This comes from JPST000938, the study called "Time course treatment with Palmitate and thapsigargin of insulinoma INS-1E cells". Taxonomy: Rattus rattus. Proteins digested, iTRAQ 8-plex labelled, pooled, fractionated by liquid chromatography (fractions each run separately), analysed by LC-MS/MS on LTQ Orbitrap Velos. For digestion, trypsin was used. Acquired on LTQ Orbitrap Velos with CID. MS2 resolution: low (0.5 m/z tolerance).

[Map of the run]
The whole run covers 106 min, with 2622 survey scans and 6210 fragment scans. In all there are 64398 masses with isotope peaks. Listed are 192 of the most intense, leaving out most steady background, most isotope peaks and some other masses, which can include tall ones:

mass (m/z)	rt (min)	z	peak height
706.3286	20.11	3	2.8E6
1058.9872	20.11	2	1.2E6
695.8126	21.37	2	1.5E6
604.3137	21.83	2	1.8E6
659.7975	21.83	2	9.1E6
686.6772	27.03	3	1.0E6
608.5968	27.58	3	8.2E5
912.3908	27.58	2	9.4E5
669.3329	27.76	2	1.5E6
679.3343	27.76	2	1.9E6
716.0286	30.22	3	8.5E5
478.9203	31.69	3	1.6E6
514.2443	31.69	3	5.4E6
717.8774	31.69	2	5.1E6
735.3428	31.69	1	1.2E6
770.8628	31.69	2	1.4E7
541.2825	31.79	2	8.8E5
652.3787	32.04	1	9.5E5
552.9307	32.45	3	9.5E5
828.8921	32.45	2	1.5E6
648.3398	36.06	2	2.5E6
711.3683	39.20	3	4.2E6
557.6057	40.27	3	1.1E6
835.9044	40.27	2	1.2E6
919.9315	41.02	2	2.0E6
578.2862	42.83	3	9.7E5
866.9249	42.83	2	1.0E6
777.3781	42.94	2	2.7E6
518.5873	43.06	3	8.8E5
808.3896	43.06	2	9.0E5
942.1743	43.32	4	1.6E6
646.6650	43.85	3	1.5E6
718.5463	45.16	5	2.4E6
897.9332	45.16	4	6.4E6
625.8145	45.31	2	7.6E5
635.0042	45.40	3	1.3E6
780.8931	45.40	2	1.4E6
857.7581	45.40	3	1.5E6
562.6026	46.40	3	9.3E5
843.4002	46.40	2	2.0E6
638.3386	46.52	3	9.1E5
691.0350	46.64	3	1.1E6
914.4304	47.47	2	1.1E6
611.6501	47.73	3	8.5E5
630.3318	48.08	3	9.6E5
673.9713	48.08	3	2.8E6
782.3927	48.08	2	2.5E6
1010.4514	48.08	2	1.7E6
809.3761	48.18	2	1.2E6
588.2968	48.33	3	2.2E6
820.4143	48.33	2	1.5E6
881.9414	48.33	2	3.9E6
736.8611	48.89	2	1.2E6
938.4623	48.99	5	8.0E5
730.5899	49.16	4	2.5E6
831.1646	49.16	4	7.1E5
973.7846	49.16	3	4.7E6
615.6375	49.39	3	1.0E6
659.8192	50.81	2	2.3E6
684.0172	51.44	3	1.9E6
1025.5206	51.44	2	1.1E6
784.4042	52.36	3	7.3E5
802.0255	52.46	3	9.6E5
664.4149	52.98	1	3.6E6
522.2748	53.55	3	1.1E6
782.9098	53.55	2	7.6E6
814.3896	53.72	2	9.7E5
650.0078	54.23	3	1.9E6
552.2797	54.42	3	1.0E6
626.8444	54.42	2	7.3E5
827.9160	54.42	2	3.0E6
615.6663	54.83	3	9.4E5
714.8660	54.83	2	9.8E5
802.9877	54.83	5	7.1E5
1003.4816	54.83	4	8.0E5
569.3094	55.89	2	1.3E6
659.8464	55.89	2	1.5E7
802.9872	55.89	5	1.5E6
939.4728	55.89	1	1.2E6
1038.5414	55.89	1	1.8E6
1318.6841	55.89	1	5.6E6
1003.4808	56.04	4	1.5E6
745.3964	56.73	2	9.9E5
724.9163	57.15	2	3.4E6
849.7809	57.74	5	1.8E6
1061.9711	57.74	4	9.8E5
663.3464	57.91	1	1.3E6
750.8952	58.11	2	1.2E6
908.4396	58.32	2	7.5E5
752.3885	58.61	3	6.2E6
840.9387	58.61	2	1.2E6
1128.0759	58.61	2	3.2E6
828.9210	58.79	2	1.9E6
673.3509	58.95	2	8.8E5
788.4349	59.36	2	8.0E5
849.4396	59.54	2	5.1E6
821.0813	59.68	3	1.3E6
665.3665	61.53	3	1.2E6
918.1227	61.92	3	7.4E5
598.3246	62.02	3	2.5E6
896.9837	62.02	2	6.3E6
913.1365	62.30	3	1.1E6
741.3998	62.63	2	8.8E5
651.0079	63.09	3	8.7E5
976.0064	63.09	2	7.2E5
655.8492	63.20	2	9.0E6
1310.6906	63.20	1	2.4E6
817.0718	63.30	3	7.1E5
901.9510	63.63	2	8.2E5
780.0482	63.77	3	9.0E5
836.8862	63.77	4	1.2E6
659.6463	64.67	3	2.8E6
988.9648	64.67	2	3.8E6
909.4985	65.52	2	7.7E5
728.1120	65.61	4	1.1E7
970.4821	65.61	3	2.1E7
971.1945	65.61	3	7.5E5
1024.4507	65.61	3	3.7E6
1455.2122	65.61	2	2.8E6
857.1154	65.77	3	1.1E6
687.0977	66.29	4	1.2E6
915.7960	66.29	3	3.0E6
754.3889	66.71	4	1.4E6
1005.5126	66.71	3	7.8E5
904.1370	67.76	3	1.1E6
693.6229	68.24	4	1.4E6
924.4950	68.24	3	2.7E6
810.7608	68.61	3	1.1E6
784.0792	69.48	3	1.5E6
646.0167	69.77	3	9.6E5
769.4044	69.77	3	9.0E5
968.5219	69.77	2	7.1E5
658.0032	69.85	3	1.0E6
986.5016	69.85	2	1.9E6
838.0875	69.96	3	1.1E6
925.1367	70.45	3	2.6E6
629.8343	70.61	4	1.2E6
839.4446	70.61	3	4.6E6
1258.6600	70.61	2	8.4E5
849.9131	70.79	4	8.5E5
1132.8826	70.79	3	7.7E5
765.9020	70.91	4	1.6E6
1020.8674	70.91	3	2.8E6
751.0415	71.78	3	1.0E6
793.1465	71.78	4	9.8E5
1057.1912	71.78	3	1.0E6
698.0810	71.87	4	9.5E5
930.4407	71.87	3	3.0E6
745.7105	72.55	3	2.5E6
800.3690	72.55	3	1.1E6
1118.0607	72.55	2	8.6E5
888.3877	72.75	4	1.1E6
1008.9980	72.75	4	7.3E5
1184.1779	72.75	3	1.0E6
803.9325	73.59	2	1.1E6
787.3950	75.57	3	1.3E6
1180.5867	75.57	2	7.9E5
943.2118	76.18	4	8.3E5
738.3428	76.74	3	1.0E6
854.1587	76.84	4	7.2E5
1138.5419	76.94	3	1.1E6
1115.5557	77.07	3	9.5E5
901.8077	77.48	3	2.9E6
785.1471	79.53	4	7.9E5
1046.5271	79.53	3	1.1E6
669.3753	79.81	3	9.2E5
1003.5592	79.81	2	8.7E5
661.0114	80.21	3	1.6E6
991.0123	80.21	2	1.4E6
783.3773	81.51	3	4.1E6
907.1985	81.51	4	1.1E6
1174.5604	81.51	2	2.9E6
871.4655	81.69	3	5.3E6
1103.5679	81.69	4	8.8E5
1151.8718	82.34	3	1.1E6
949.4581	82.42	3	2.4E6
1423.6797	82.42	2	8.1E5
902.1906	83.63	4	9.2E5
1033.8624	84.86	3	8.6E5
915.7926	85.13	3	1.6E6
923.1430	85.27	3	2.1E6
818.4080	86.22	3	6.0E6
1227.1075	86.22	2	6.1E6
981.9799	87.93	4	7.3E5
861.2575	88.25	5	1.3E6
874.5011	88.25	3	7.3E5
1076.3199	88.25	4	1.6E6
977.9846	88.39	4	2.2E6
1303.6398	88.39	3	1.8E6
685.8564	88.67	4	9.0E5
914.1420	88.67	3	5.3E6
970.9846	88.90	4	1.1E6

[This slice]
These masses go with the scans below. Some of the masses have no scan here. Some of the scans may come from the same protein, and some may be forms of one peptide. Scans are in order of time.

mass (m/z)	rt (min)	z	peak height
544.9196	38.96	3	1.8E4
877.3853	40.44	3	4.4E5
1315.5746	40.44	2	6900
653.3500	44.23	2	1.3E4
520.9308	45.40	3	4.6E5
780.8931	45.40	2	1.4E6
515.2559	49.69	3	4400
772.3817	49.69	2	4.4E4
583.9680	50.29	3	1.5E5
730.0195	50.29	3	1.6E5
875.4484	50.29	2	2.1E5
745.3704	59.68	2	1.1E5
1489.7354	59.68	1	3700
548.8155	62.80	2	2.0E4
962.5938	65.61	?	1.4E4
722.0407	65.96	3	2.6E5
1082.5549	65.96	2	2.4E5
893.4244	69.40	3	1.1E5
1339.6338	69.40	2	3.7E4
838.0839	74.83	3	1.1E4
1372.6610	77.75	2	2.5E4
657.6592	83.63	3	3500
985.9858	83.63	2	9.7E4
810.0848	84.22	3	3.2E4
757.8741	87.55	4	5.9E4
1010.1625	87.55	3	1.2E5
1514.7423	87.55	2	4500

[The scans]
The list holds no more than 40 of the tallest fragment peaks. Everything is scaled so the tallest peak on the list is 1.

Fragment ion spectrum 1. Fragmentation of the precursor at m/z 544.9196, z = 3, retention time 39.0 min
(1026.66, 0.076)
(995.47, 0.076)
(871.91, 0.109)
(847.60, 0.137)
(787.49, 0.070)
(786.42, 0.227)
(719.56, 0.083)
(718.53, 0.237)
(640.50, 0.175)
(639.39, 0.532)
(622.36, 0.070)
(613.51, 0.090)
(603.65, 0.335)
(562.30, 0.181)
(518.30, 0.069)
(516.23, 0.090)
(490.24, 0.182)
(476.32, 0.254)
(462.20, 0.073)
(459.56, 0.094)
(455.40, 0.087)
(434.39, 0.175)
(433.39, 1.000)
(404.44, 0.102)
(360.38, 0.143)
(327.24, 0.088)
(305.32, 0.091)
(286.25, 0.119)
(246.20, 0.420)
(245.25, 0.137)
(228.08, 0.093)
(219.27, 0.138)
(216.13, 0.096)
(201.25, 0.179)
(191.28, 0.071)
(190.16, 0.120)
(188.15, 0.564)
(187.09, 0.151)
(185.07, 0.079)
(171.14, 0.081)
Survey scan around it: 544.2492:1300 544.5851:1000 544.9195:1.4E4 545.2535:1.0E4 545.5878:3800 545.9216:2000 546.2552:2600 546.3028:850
Peak identities: 246.20 [y2], 476.32 [y4], 639.39 [y5], 786.42 [y6], 433.39 [b1], 603.65 [b3], 718.53 [b4], 847.60 [b5], 622.36 [y5-NH3], 434.39 [b1 13C], 640.50 [y5 13C], 719.56 [b4 13C], 787.49 [y6 13C]
Potential peptides:
1. (+304.21)-QGLDEM(+15.99)YDDAR: high

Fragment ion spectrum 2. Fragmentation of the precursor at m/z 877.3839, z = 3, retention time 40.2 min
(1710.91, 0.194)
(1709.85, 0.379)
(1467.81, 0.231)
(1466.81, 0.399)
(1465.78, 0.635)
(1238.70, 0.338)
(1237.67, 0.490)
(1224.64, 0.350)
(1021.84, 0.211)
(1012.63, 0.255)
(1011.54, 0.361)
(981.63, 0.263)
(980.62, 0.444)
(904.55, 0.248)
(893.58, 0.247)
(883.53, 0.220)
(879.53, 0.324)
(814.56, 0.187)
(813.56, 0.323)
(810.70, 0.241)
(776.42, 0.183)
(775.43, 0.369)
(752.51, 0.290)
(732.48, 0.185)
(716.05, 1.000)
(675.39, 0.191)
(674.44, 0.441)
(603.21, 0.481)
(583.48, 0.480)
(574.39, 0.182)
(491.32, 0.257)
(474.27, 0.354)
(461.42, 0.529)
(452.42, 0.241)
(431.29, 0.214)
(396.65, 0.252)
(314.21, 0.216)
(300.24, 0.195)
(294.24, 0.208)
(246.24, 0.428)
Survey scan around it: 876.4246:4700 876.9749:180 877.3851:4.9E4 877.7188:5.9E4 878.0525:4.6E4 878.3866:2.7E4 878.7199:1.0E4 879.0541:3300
Peak identities: 491.32 [y3], 246.24 [y3(2+)], 396.65 [y6(2+)], 461.42 [y7(2+)], 810.70 [y13(2+)], 716.05 [y18(3+)], 883.53 [b9], 1011.54 [b10], 1237.67 [b12], 1465.78 [b14], 1709.85 [b16], 314.21 [y2-NH3], 674.44 [y5-NH3], 775.43 [y6-NH3], 904.55 [y7-NH3], 583.48 [y14(3+) or y9(2+)], 675.39 [y5-NH3 13C], 776.42 [y6-NH3 13C], 1012.63 [b10 13C], 1238.70 [b12 13C], 1466.81 [b14 13C], 1710.91 [b16 13C]
Potential peptides:
1. (+42.01)-AGAEDSPGRQPELDEDETAEC(+57.02)RR: fairly high

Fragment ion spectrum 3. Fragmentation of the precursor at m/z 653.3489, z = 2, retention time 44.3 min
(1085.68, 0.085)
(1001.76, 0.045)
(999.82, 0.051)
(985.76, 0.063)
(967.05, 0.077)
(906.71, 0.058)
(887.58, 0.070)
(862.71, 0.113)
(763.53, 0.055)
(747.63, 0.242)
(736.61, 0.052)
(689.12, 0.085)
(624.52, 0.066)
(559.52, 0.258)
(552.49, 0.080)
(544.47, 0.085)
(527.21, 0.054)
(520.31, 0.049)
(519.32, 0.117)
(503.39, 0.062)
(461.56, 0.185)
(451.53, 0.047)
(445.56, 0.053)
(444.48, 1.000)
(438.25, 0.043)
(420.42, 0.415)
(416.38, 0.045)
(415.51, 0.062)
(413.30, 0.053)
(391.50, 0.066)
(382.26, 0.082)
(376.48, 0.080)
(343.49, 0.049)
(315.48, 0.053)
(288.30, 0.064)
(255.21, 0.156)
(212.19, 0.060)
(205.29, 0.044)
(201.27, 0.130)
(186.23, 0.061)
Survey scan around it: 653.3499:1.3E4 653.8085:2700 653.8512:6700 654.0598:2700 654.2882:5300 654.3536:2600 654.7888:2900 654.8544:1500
Peak identities: 343.49 [y3], 444.48 [y4], 559.52 [y5], 420.42 [b1], 519.32 [b2], 747.63 [b4], 862.71 [b5], 445.56 [y4 13C], 520.31 [b2 13C]
Potential peptides:
1. (+304.21)-DVLN(+0.98)DTAPR: fairly high

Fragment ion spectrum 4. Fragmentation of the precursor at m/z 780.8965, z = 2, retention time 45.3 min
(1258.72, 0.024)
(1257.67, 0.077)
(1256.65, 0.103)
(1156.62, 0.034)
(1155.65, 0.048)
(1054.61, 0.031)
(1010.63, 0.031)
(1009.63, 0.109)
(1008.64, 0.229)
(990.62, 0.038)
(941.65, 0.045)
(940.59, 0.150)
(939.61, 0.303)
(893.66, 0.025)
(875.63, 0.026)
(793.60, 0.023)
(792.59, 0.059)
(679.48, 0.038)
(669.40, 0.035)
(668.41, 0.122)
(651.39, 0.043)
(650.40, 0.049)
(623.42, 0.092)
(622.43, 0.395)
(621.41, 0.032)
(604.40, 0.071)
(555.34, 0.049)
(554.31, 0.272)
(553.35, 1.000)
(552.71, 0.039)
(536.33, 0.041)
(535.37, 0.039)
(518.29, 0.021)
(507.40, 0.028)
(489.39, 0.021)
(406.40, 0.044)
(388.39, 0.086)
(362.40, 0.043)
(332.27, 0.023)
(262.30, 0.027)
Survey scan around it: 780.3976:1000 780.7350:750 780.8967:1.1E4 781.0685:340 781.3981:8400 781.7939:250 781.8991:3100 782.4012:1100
Peak identities: 262.30 [y2], 553.35 [y5], 668.41 [y6], 939.61 [y9], 1054.61 [y10], 1155.65 [y11], 406.40 [b1], 507.40 [b2], 622.43 [b3], 679.48 [b4], 792.59 [b5], 893.66 [b6], 1008.64 [b7], 332.27 [y3-NH3], 535.37 [y5-H2O], 536.33 [y5-NH3], 650.40 [y6-H2O], 489.39 [b2-H2O], 604.40 [b3-H2O], 875.63 [b6-H2O], 990.62 [b7-H2O], 554.31 [y5 13C], 623.42 [b3 13C], 669.40 [y6 13C], 793.60 [b5 13C], 940.59 [y9 13C], 1009.63 [b7 13C], 1156.62 [y11 13C]
Potential peptides:
1. (+304.21)-TTDGLTN(+0.98)GFSSR: high

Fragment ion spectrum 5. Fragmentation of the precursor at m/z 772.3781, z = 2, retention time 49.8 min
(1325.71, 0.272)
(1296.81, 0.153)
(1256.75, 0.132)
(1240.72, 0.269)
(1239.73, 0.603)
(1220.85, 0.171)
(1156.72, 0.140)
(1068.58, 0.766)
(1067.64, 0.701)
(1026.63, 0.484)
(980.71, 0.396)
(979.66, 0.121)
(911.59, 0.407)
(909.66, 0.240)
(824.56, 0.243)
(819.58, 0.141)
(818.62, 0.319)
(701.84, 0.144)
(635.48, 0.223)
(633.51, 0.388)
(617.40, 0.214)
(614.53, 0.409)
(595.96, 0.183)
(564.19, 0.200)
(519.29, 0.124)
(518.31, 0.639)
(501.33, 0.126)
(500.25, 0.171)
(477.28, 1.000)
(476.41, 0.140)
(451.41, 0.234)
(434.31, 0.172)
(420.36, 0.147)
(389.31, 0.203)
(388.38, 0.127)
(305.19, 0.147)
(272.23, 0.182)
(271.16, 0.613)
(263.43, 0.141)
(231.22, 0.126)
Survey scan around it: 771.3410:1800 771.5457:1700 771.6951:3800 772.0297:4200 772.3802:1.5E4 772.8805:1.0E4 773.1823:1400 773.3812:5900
Peak identities: 389.31 [y3], 518.31 [y4], 633.51 [y5], 909.66 [y7], 980.71 [y8], 1067.64 [y9], 477.28 [b2], 564.19 [b3], 635.48 [b4], 911.59 [b6], 1026.63 [b7], 1256.75 [b9], 617.40 [b4-H2O], 519.29 [y4 13C]
Potential peptides:
1. (+304.21)-GDSAFEDETLR: high

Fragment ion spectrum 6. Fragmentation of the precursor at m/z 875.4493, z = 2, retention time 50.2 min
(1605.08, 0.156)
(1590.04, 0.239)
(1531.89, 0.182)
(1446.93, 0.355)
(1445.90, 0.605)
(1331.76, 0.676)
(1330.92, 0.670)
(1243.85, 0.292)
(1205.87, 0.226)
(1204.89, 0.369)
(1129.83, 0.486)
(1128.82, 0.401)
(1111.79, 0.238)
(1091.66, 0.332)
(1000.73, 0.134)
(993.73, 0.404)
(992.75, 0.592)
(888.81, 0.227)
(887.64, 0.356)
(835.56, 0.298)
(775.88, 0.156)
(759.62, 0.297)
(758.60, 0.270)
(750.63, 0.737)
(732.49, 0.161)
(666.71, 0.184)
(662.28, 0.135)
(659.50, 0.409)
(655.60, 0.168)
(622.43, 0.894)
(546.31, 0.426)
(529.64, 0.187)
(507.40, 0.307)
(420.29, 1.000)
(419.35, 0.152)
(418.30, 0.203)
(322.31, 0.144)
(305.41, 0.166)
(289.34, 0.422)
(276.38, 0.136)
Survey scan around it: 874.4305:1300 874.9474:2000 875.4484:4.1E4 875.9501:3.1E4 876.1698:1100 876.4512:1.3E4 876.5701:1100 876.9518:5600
Peak identities: 289.34 [y2], 418.30 [y3], 546.31 [y4], 659.50 [y5], 758.60 [y6], 887.64 [y7], 1000.73 [y8], 1128.82 [y9], 1243.85 [y10], 1330.92 [y11], 420.29 [b1], 507.40 [b2], 622.43 [b3], 750.63 [b4], 992.75 [b6], 1091.66 [b7], 1204.89 [b8], 1111.79 [y9-NH3], 732.49 [b4-H2O], 835.56 [a5], 888.81 [y7 13C], 993.73 [b6 13C], 1205.87 [b8 13C], 1331.76 [y11 13C]
Potential peptides:
1. (+304.21)-DSDQLEVIQENR: high

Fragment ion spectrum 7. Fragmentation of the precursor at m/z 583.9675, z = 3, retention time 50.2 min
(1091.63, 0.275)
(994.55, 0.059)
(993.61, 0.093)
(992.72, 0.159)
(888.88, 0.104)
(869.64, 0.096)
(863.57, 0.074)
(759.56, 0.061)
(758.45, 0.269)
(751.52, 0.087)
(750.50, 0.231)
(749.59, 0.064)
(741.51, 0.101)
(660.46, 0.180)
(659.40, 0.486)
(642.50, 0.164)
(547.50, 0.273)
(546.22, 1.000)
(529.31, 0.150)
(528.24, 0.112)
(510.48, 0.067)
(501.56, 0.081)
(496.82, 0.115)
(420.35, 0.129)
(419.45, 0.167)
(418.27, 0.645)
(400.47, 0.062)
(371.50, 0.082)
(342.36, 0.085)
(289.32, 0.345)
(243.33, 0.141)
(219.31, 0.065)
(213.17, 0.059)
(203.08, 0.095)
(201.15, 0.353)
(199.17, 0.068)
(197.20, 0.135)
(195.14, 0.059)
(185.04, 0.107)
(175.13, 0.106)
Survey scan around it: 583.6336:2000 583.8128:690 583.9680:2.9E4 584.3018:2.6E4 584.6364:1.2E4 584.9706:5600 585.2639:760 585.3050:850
Same neutral mass as scan 6, at another charge and at about the same time. Shared peaks include scan 6's b4, b7, y2, y3, y5 and y6.
Peak identities: 175.13 [y1], 289.32 [y2], 418.27 [y3], 659.40 [y5], 758.45 [y6], 750.50 [b4], 863.57 [b5], 496.82 [b6(2+)], 1091.63 [b7], 528.24 [y4-H2O], 529.31 [y4-NH3], 546.22 [y4 or b7(2+)], 419.45 [y3 13C], 660.46 [y5 13C], 751.52 [b4 13C], 759.56 [y6 13C]
Potential peptides:
1. (+304.21)-DSDQLEVIQENR: high

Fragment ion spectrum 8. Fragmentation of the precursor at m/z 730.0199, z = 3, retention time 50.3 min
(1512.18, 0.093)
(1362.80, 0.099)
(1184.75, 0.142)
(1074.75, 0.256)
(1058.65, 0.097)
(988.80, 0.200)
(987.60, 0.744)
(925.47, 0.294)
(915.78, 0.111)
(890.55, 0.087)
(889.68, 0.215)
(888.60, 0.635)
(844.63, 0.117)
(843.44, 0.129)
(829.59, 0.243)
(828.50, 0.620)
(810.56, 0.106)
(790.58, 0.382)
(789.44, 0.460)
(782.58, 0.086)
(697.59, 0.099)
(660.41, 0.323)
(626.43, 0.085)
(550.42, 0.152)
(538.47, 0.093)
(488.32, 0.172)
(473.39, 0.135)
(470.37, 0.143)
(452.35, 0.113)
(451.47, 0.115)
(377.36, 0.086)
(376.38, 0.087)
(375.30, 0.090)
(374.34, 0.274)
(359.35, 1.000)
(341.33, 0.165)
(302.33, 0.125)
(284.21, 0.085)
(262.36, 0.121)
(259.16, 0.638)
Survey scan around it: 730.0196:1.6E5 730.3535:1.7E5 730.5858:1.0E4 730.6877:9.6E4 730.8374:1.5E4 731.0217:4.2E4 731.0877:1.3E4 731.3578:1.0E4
Peak identities: 262.36 [y2], 359.35 [y3], 488.32 [y4], 660.41 [y6], 828.50 [y8], 626.43 [b3], 789.44 [b4], 888.60 [b5], 987.60 [b6], 1074.75 [b7], 915.78 [b15(2+)], 341.33 [y3-H2O], 470.37 [y4-H2O], 810.56 [y8-H2O], 925.47 [y9-H2O], 829.59 [y8 13C], 889.68 [b5 13C], 988.80 [b6 13C]
Potential peptides:
1. (+304.21)-ASYYVVSGNDPAN(+0.98)GEPSR: fairly high

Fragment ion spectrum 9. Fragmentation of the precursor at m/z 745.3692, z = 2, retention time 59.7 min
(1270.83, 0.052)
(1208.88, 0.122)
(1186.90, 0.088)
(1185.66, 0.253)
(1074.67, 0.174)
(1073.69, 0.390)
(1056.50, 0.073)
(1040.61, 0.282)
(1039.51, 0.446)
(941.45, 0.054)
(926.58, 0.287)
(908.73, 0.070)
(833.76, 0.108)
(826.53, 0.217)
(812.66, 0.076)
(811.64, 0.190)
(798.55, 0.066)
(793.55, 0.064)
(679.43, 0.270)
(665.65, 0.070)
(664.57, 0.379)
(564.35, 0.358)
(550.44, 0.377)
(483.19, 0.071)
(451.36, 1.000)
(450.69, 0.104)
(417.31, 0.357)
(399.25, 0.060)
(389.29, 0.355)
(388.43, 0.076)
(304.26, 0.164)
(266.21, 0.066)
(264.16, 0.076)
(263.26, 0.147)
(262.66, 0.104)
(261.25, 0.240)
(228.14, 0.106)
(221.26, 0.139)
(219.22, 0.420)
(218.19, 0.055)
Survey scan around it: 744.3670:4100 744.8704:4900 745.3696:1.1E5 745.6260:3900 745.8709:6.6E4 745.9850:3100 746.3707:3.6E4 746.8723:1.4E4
Peak identities: 451.36 [y1], 550.44 [y2], 664.57 [y3], 811.64 [y4], 926.58 [y5], 1073.69 [y6], 304.26 [b2], 417.31 [b3], 564.35 [b4], 679.43 [b5], 826.53 [b6], 1039.51 [b8], 793.55 [y4-H2O], 908.73 [y5-H2O], 399.25 [b3-H2O], 389.29 [a3], 798.55 [a6], 665.65 [y3 13C], 812.66 [y4 13C], 1040.61 [b8 13C], 1074.67 [y6 13C]
Potential peptides:
1. (+42.01)-M(+15.99)NIM(+15.99)DFNVK(+304.21): high

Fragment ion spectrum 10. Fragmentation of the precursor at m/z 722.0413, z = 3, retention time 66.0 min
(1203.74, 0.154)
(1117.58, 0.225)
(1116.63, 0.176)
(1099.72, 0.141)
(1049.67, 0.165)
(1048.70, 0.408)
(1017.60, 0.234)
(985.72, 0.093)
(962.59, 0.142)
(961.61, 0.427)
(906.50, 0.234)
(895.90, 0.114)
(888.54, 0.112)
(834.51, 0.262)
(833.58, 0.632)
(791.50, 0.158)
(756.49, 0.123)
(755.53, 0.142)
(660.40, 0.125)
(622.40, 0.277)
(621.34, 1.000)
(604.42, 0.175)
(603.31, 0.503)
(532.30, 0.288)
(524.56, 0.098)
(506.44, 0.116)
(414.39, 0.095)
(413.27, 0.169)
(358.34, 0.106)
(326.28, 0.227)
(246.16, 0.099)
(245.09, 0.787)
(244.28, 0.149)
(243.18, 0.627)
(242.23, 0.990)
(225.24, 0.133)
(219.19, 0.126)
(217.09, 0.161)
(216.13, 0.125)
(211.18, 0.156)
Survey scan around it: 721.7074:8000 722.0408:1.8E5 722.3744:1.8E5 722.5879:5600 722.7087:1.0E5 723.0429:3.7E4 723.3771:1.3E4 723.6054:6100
Peak identities: 532.30 [y4], 603.31 [y5], 791.50 [y7], 906.50 [y8], 1116.63 [y10], 1203.74 [y11], 506.44 [b2], 621.34 [b3], 833.58 [b5], 961.61 [b6], 1048.70 [b7], 604.42 [y5 13C], 622.40 [b3 13C], 834.51 [b5 13C], 962.59 [b6 13C], 1049.67 [b7 13C]
Potential peptides:
1. (+304.21)-NSDVLQSPLDSTARDEL: high

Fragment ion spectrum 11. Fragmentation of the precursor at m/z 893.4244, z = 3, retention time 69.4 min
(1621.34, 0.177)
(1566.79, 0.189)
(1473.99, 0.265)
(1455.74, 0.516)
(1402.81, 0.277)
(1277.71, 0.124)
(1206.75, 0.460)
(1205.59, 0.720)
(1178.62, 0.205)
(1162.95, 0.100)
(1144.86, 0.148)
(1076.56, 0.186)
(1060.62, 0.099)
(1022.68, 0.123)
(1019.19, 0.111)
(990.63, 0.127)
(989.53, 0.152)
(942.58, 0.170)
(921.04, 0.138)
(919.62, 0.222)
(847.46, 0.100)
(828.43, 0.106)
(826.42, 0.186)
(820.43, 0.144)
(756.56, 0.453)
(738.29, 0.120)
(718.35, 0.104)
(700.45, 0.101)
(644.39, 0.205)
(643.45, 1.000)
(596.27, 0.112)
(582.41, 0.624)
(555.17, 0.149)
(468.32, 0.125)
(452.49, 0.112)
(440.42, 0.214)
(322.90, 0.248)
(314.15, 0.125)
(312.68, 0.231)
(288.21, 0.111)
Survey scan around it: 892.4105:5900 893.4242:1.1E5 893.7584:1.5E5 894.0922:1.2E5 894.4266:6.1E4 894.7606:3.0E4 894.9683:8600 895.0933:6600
Peak identities: 288.21 [y2], 643.45 [y5], 756.56 [y6], 919.62 [y7], 1277.71 [y10], 468.32 [b1], 582.41 [b2], 826.42 [b4], 989.53 [b5], 1076.56 [b6], 1205.59 [b7], 440.42 [a1], 644.39 [y5 13C], 1206.75 [b7 13C]
Potential peptides:
1. (+304.21)-YNPM(+15.99)YSEPVDQDYLPEELR: high

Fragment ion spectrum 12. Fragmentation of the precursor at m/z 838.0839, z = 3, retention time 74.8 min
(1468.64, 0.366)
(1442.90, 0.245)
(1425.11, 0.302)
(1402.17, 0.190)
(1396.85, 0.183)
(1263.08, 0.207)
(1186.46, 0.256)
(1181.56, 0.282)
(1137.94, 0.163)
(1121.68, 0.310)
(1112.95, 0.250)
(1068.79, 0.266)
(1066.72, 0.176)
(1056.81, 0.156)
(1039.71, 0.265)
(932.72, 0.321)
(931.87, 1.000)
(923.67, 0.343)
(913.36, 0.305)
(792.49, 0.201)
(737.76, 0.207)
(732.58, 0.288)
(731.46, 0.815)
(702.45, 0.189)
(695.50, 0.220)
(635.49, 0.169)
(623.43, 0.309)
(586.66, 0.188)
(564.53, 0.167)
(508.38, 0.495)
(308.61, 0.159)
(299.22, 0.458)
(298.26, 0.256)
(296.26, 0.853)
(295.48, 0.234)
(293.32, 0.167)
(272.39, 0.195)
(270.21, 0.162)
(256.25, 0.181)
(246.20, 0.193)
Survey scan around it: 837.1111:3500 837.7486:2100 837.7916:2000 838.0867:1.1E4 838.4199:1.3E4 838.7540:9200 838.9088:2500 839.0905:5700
Peak identities: 246.20 [y2], 731.46 [y6], 931.87 [y8], 1181.56 [b7], 1468.64 [b10], 1068.79 [b16-H2O(2+) or b6], 732.58 [y6 13C], 932.72 [y8 13C]
Potential peptides:
1. (+304.21)-W(+31.99)NTDNTLGTEITVEDQLAR: very low

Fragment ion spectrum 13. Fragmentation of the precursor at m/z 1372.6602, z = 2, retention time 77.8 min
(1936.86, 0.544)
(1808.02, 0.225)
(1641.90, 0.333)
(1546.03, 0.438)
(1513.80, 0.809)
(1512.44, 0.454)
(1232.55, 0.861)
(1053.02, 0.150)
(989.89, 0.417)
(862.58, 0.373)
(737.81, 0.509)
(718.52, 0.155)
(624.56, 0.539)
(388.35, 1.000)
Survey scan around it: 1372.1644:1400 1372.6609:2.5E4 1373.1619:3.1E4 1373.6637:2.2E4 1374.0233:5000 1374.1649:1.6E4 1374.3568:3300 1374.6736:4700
Peak identities: 989.89 [y8], 1546.03 [y13], 1808.02 [y15], 1936.86 [y16], 624.56 [b3], 737.81 [b4], 1053.02 [b7], 1513.80 [b11]
Potential peptides:
1. (+304.21)-TAFLAEDFNAEEINLDC(+57.02)TNPR: fairly high

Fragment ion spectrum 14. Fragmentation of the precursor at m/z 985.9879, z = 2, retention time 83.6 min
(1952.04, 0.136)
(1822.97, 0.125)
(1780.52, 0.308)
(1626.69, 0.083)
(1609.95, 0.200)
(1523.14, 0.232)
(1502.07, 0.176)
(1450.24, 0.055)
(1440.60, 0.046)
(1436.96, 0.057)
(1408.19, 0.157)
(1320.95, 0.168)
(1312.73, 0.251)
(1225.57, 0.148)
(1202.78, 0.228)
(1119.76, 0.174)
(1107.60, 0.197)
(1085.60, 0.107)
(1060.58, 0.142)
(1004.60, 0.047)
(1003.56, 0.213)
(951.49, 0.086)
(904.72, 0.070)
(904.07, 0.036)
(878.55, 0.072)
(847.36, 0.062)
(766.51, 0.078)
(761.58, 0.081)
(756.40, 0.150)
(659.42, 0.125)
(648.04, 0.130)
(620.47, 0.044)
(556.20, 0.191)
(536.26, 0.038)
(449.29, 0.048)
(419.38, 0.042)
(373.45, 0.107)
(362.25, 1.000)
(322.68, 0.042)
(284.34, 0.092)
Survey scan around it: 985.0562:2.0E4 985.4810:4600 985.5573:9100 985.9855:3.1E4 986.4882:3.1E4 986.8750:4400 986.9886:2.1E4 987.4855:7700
Peak identities: 362.25 [y3], 449.29 [y4], 1225.57 [y10], 1312.73 [y11], 1440.60 [y12], 659.42 [b3], 1003.56 [b6], 1523.14 [b10], 1609.95 [b11], 1004.60 [b6 13C]
Potential peptides:
1. (+304.21)-LLQSPC(+57.02)PFC(+57.02)DSPVF: high

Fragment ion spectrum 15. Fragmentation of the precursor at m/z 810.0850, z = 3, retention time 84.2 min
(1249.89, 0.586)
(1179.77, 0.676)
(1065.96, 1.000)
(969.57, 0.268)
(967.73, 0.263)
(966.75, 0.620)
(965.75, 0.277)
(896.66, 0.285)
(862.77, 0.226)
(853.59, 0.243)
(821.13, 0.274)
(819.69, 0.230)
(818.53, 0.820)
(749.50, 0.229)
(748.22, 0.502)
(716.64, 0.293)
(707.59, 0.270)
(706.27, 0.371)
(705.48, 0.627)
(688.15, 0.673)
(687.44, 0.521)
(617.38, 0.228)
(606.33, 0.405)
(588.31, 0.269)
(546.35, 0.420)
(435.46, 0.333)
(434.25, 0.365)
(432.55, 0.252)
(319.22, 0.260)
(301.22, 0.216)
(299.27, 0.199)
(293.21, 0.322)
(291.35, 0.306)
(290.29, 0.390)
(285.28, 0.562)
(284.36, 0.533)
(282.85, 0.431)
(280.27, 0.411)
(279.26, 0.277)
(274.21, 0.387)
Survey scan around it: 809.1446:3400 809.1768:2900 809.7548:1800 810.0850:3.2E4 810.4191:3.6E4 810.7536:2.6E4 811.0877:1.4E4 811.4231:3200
Peak identities: 290.29 [y2], 434.25 [y4], 606.33 [y6], 705.48 [y7], 818.53 [y8], 1249.89 [y12], 966.75 [b7], 1065.96 [b8], 1179.77 [b9], 749.50 [b12(2+)], 862.77 [b14(2+)], 969.57 [b16(2+)], 546.35 [b3-H2O], 617.38 [b4-H2O], 853.59 [b14-H2O(2+)], 819.69 [y8 13C], 967.73 [b7 13C]
Potential peptides:
1. (+304.21)-GDSALFAVNGFNILVDGGSDR: fairly high

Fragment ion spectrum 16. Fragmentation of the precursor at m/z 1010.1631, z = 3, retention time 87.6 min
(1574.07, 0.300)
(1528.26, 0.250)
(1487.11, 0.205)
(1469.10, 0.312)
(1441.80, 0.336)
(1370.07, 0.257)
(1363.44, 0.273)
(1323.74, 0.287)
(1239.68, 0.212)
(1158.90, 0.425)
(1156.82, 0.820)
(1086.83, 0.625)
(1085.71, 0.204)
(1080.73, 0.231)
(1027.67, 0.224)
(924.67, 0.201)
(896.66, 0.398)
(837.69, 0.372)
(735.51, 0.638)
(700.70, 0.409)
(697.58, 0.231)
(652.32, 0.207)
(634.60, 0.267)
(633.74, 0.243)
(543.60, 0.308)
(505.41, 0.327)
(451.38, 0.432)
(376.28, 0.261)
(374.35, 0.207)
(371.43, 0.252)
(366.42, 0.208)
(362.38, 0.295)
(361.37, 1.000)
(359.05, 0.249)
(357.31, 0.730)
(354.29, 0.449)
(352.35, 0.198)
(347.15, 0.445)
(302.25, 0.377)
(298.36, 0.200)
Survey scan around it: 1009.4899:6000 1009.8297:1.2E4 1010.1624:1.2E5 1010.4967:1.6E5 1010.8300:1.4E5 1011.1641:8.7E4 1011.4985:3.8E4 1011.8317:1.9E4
Peak identities: 451.38 [y1], 697.58 [y3], 1085.71 [y6], 543.60 [y6(2+)], 1156.82 [y7], 505.41 [b2], 634.60 [b3], 896.66 [b5], 1370.07 [b9]
Potential peptides:
1. (+304.21)-SIEDFLSC(+57.02)LDSATEAC(+57.02)DIM(+15.99)VK(+304.21): fairly high

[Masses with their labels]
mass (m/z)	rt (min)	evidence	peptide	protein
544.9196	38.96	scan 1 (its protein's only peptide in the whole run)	(+304.21)-QGLDEM(+15.99)YDDAR	Rufy2 (rests on one peptide)
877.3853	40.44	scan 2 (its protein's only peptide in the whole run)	(+42.01)-AGAEDSPGRQPELDEDETAEC(+57.02)RR	Ube2v1l1 (rests on one peptide)
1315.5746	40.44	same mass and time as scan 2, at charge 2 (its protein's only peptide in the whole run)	(+42.01)-AGAEDSPGRQPELDEDETAEC(+57.02)RR	Ube2v1l1 (rests on one peptide)
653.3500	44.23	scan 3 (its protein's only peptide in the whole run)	(+304.21)-DVLN(+0.98)DTAPR	Qars1 (rests on one peptide)
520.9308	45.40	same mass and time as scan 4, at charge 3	(+304.21)-TTDGLTN(+0.98)GFSSR	Plekha6
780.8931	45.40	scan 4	(+304.21)-TTDGLTN(+0.98)GFSSR	Plekha6
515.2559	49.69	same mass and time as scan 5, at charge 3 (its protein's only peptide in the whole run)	(+304.21)-GDSAFEDETLR	Tulp3 (rests on one peptide)
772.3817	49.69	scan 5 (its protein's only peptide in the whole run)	(+304.21)-GDSAFEDETLR	Tulp3 (rests on one peptide)
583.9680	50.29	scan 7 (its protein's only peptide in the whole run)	(+304.21)-DSDQLEVIQENR	Ubr4 (rests on one peptide)
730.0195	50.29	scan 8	(+304.21)-ASYYVVSGNDPAN(+0.98)GEPSR	Map1a
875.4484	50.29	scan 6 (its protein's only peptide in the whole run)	(+304.21)-DSDQLEVIQENR	Ubr4 (rests on one peptide)
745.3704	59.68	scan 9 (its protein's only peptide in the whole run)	(+42.01)-M(+15.99)NIM(+15.99)DFNVK(+304.21)	Sh3glb1 (rests on one peptide)
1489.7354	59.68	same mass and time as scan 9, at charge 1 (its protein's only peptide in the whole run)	(+42.01)-M(+15.99)NIM(+15.99)DFNVK(+304.21)	Sh3glb1 (rests on one peptide)
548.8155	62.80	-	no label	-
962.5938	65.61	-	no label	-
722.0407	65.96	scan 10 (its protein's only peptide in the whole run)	(+304.21)-NSDVLQSPLDSTARDEL	Colgalt1 (rests on one peptide)
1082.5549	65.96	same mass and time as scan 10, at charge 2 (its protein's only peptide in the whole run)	(+304.21)-NSDVLQSPLDSTARDEL	Colgalt1 (rests on one peptide)
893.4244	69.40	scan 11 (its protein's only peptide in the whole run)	(+304.21)-YNPM(+15.99)YSEPVDQDYLPEELR	Wrnip1 (rests on one peptide)
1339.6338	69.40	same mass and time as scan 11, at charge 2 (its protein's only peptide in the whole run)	(+304.21)-YNPM(+15.99)YSEPVDQDYLPEELR	Wrnip1 (rests on one peptide)
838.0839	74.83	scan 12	(+304.21)-W(+31.99)NTDNTLGTEITVEDQLAR (only a guess)	Vdac1, if the peptide is right
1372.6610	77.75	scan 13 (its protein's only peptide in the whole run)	(+304.21)-TAFLAEDFNAEEINLDC(+57.02)TNPR	Rabl3 (rests on one peptide)
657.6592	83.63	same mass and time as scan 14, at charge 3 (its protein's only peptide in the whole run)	(+304.21)-LLQSPC(+57.02)PFC(+57.02)DSPVF	Gtf3c4 (rests on one peptide)
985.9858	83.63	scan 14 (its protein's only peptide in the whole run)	(+304.21)-LLQSPC(+57.02)PFC(+57.02)DSPVF	Gtf3c4 (rests on one peptide)
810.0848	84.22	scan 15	(+304.21)-GDSALFAVNGFNILVDGGSDR	Map1a
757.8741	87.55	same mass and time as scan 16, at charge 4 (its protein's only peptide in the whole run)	(+304.21)-SIEDFLSC(+57.02)LDSATEAC(+57.02)DIM(+15.99)VK(+304.21)	Ufl1 (rests on one peptide)
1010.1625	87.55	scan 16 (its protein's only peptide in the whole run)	(+304.21)-SIEDFLSC(+57.02)LDSATEAC(+57.02)DIM(+15.99)VK(+304.21)	Ufl1 (rests on one peptide)
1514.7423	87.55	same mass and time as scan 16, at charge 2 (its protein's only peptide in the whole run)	(+304.21)-SIEDFLSC(+57.02)LDSATEAC(+57.02)DIM(+15.99)VK(+304.21)	Ufl1 (rests on one peptide)

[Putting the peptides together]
- Scans 8 and 15: 2 peptides of Microtubule-associated protein 1A (Map1a, P34926, Rattus norvegicus). These scans cover residues 48-68 and 2688-2705 of its 2774 residues.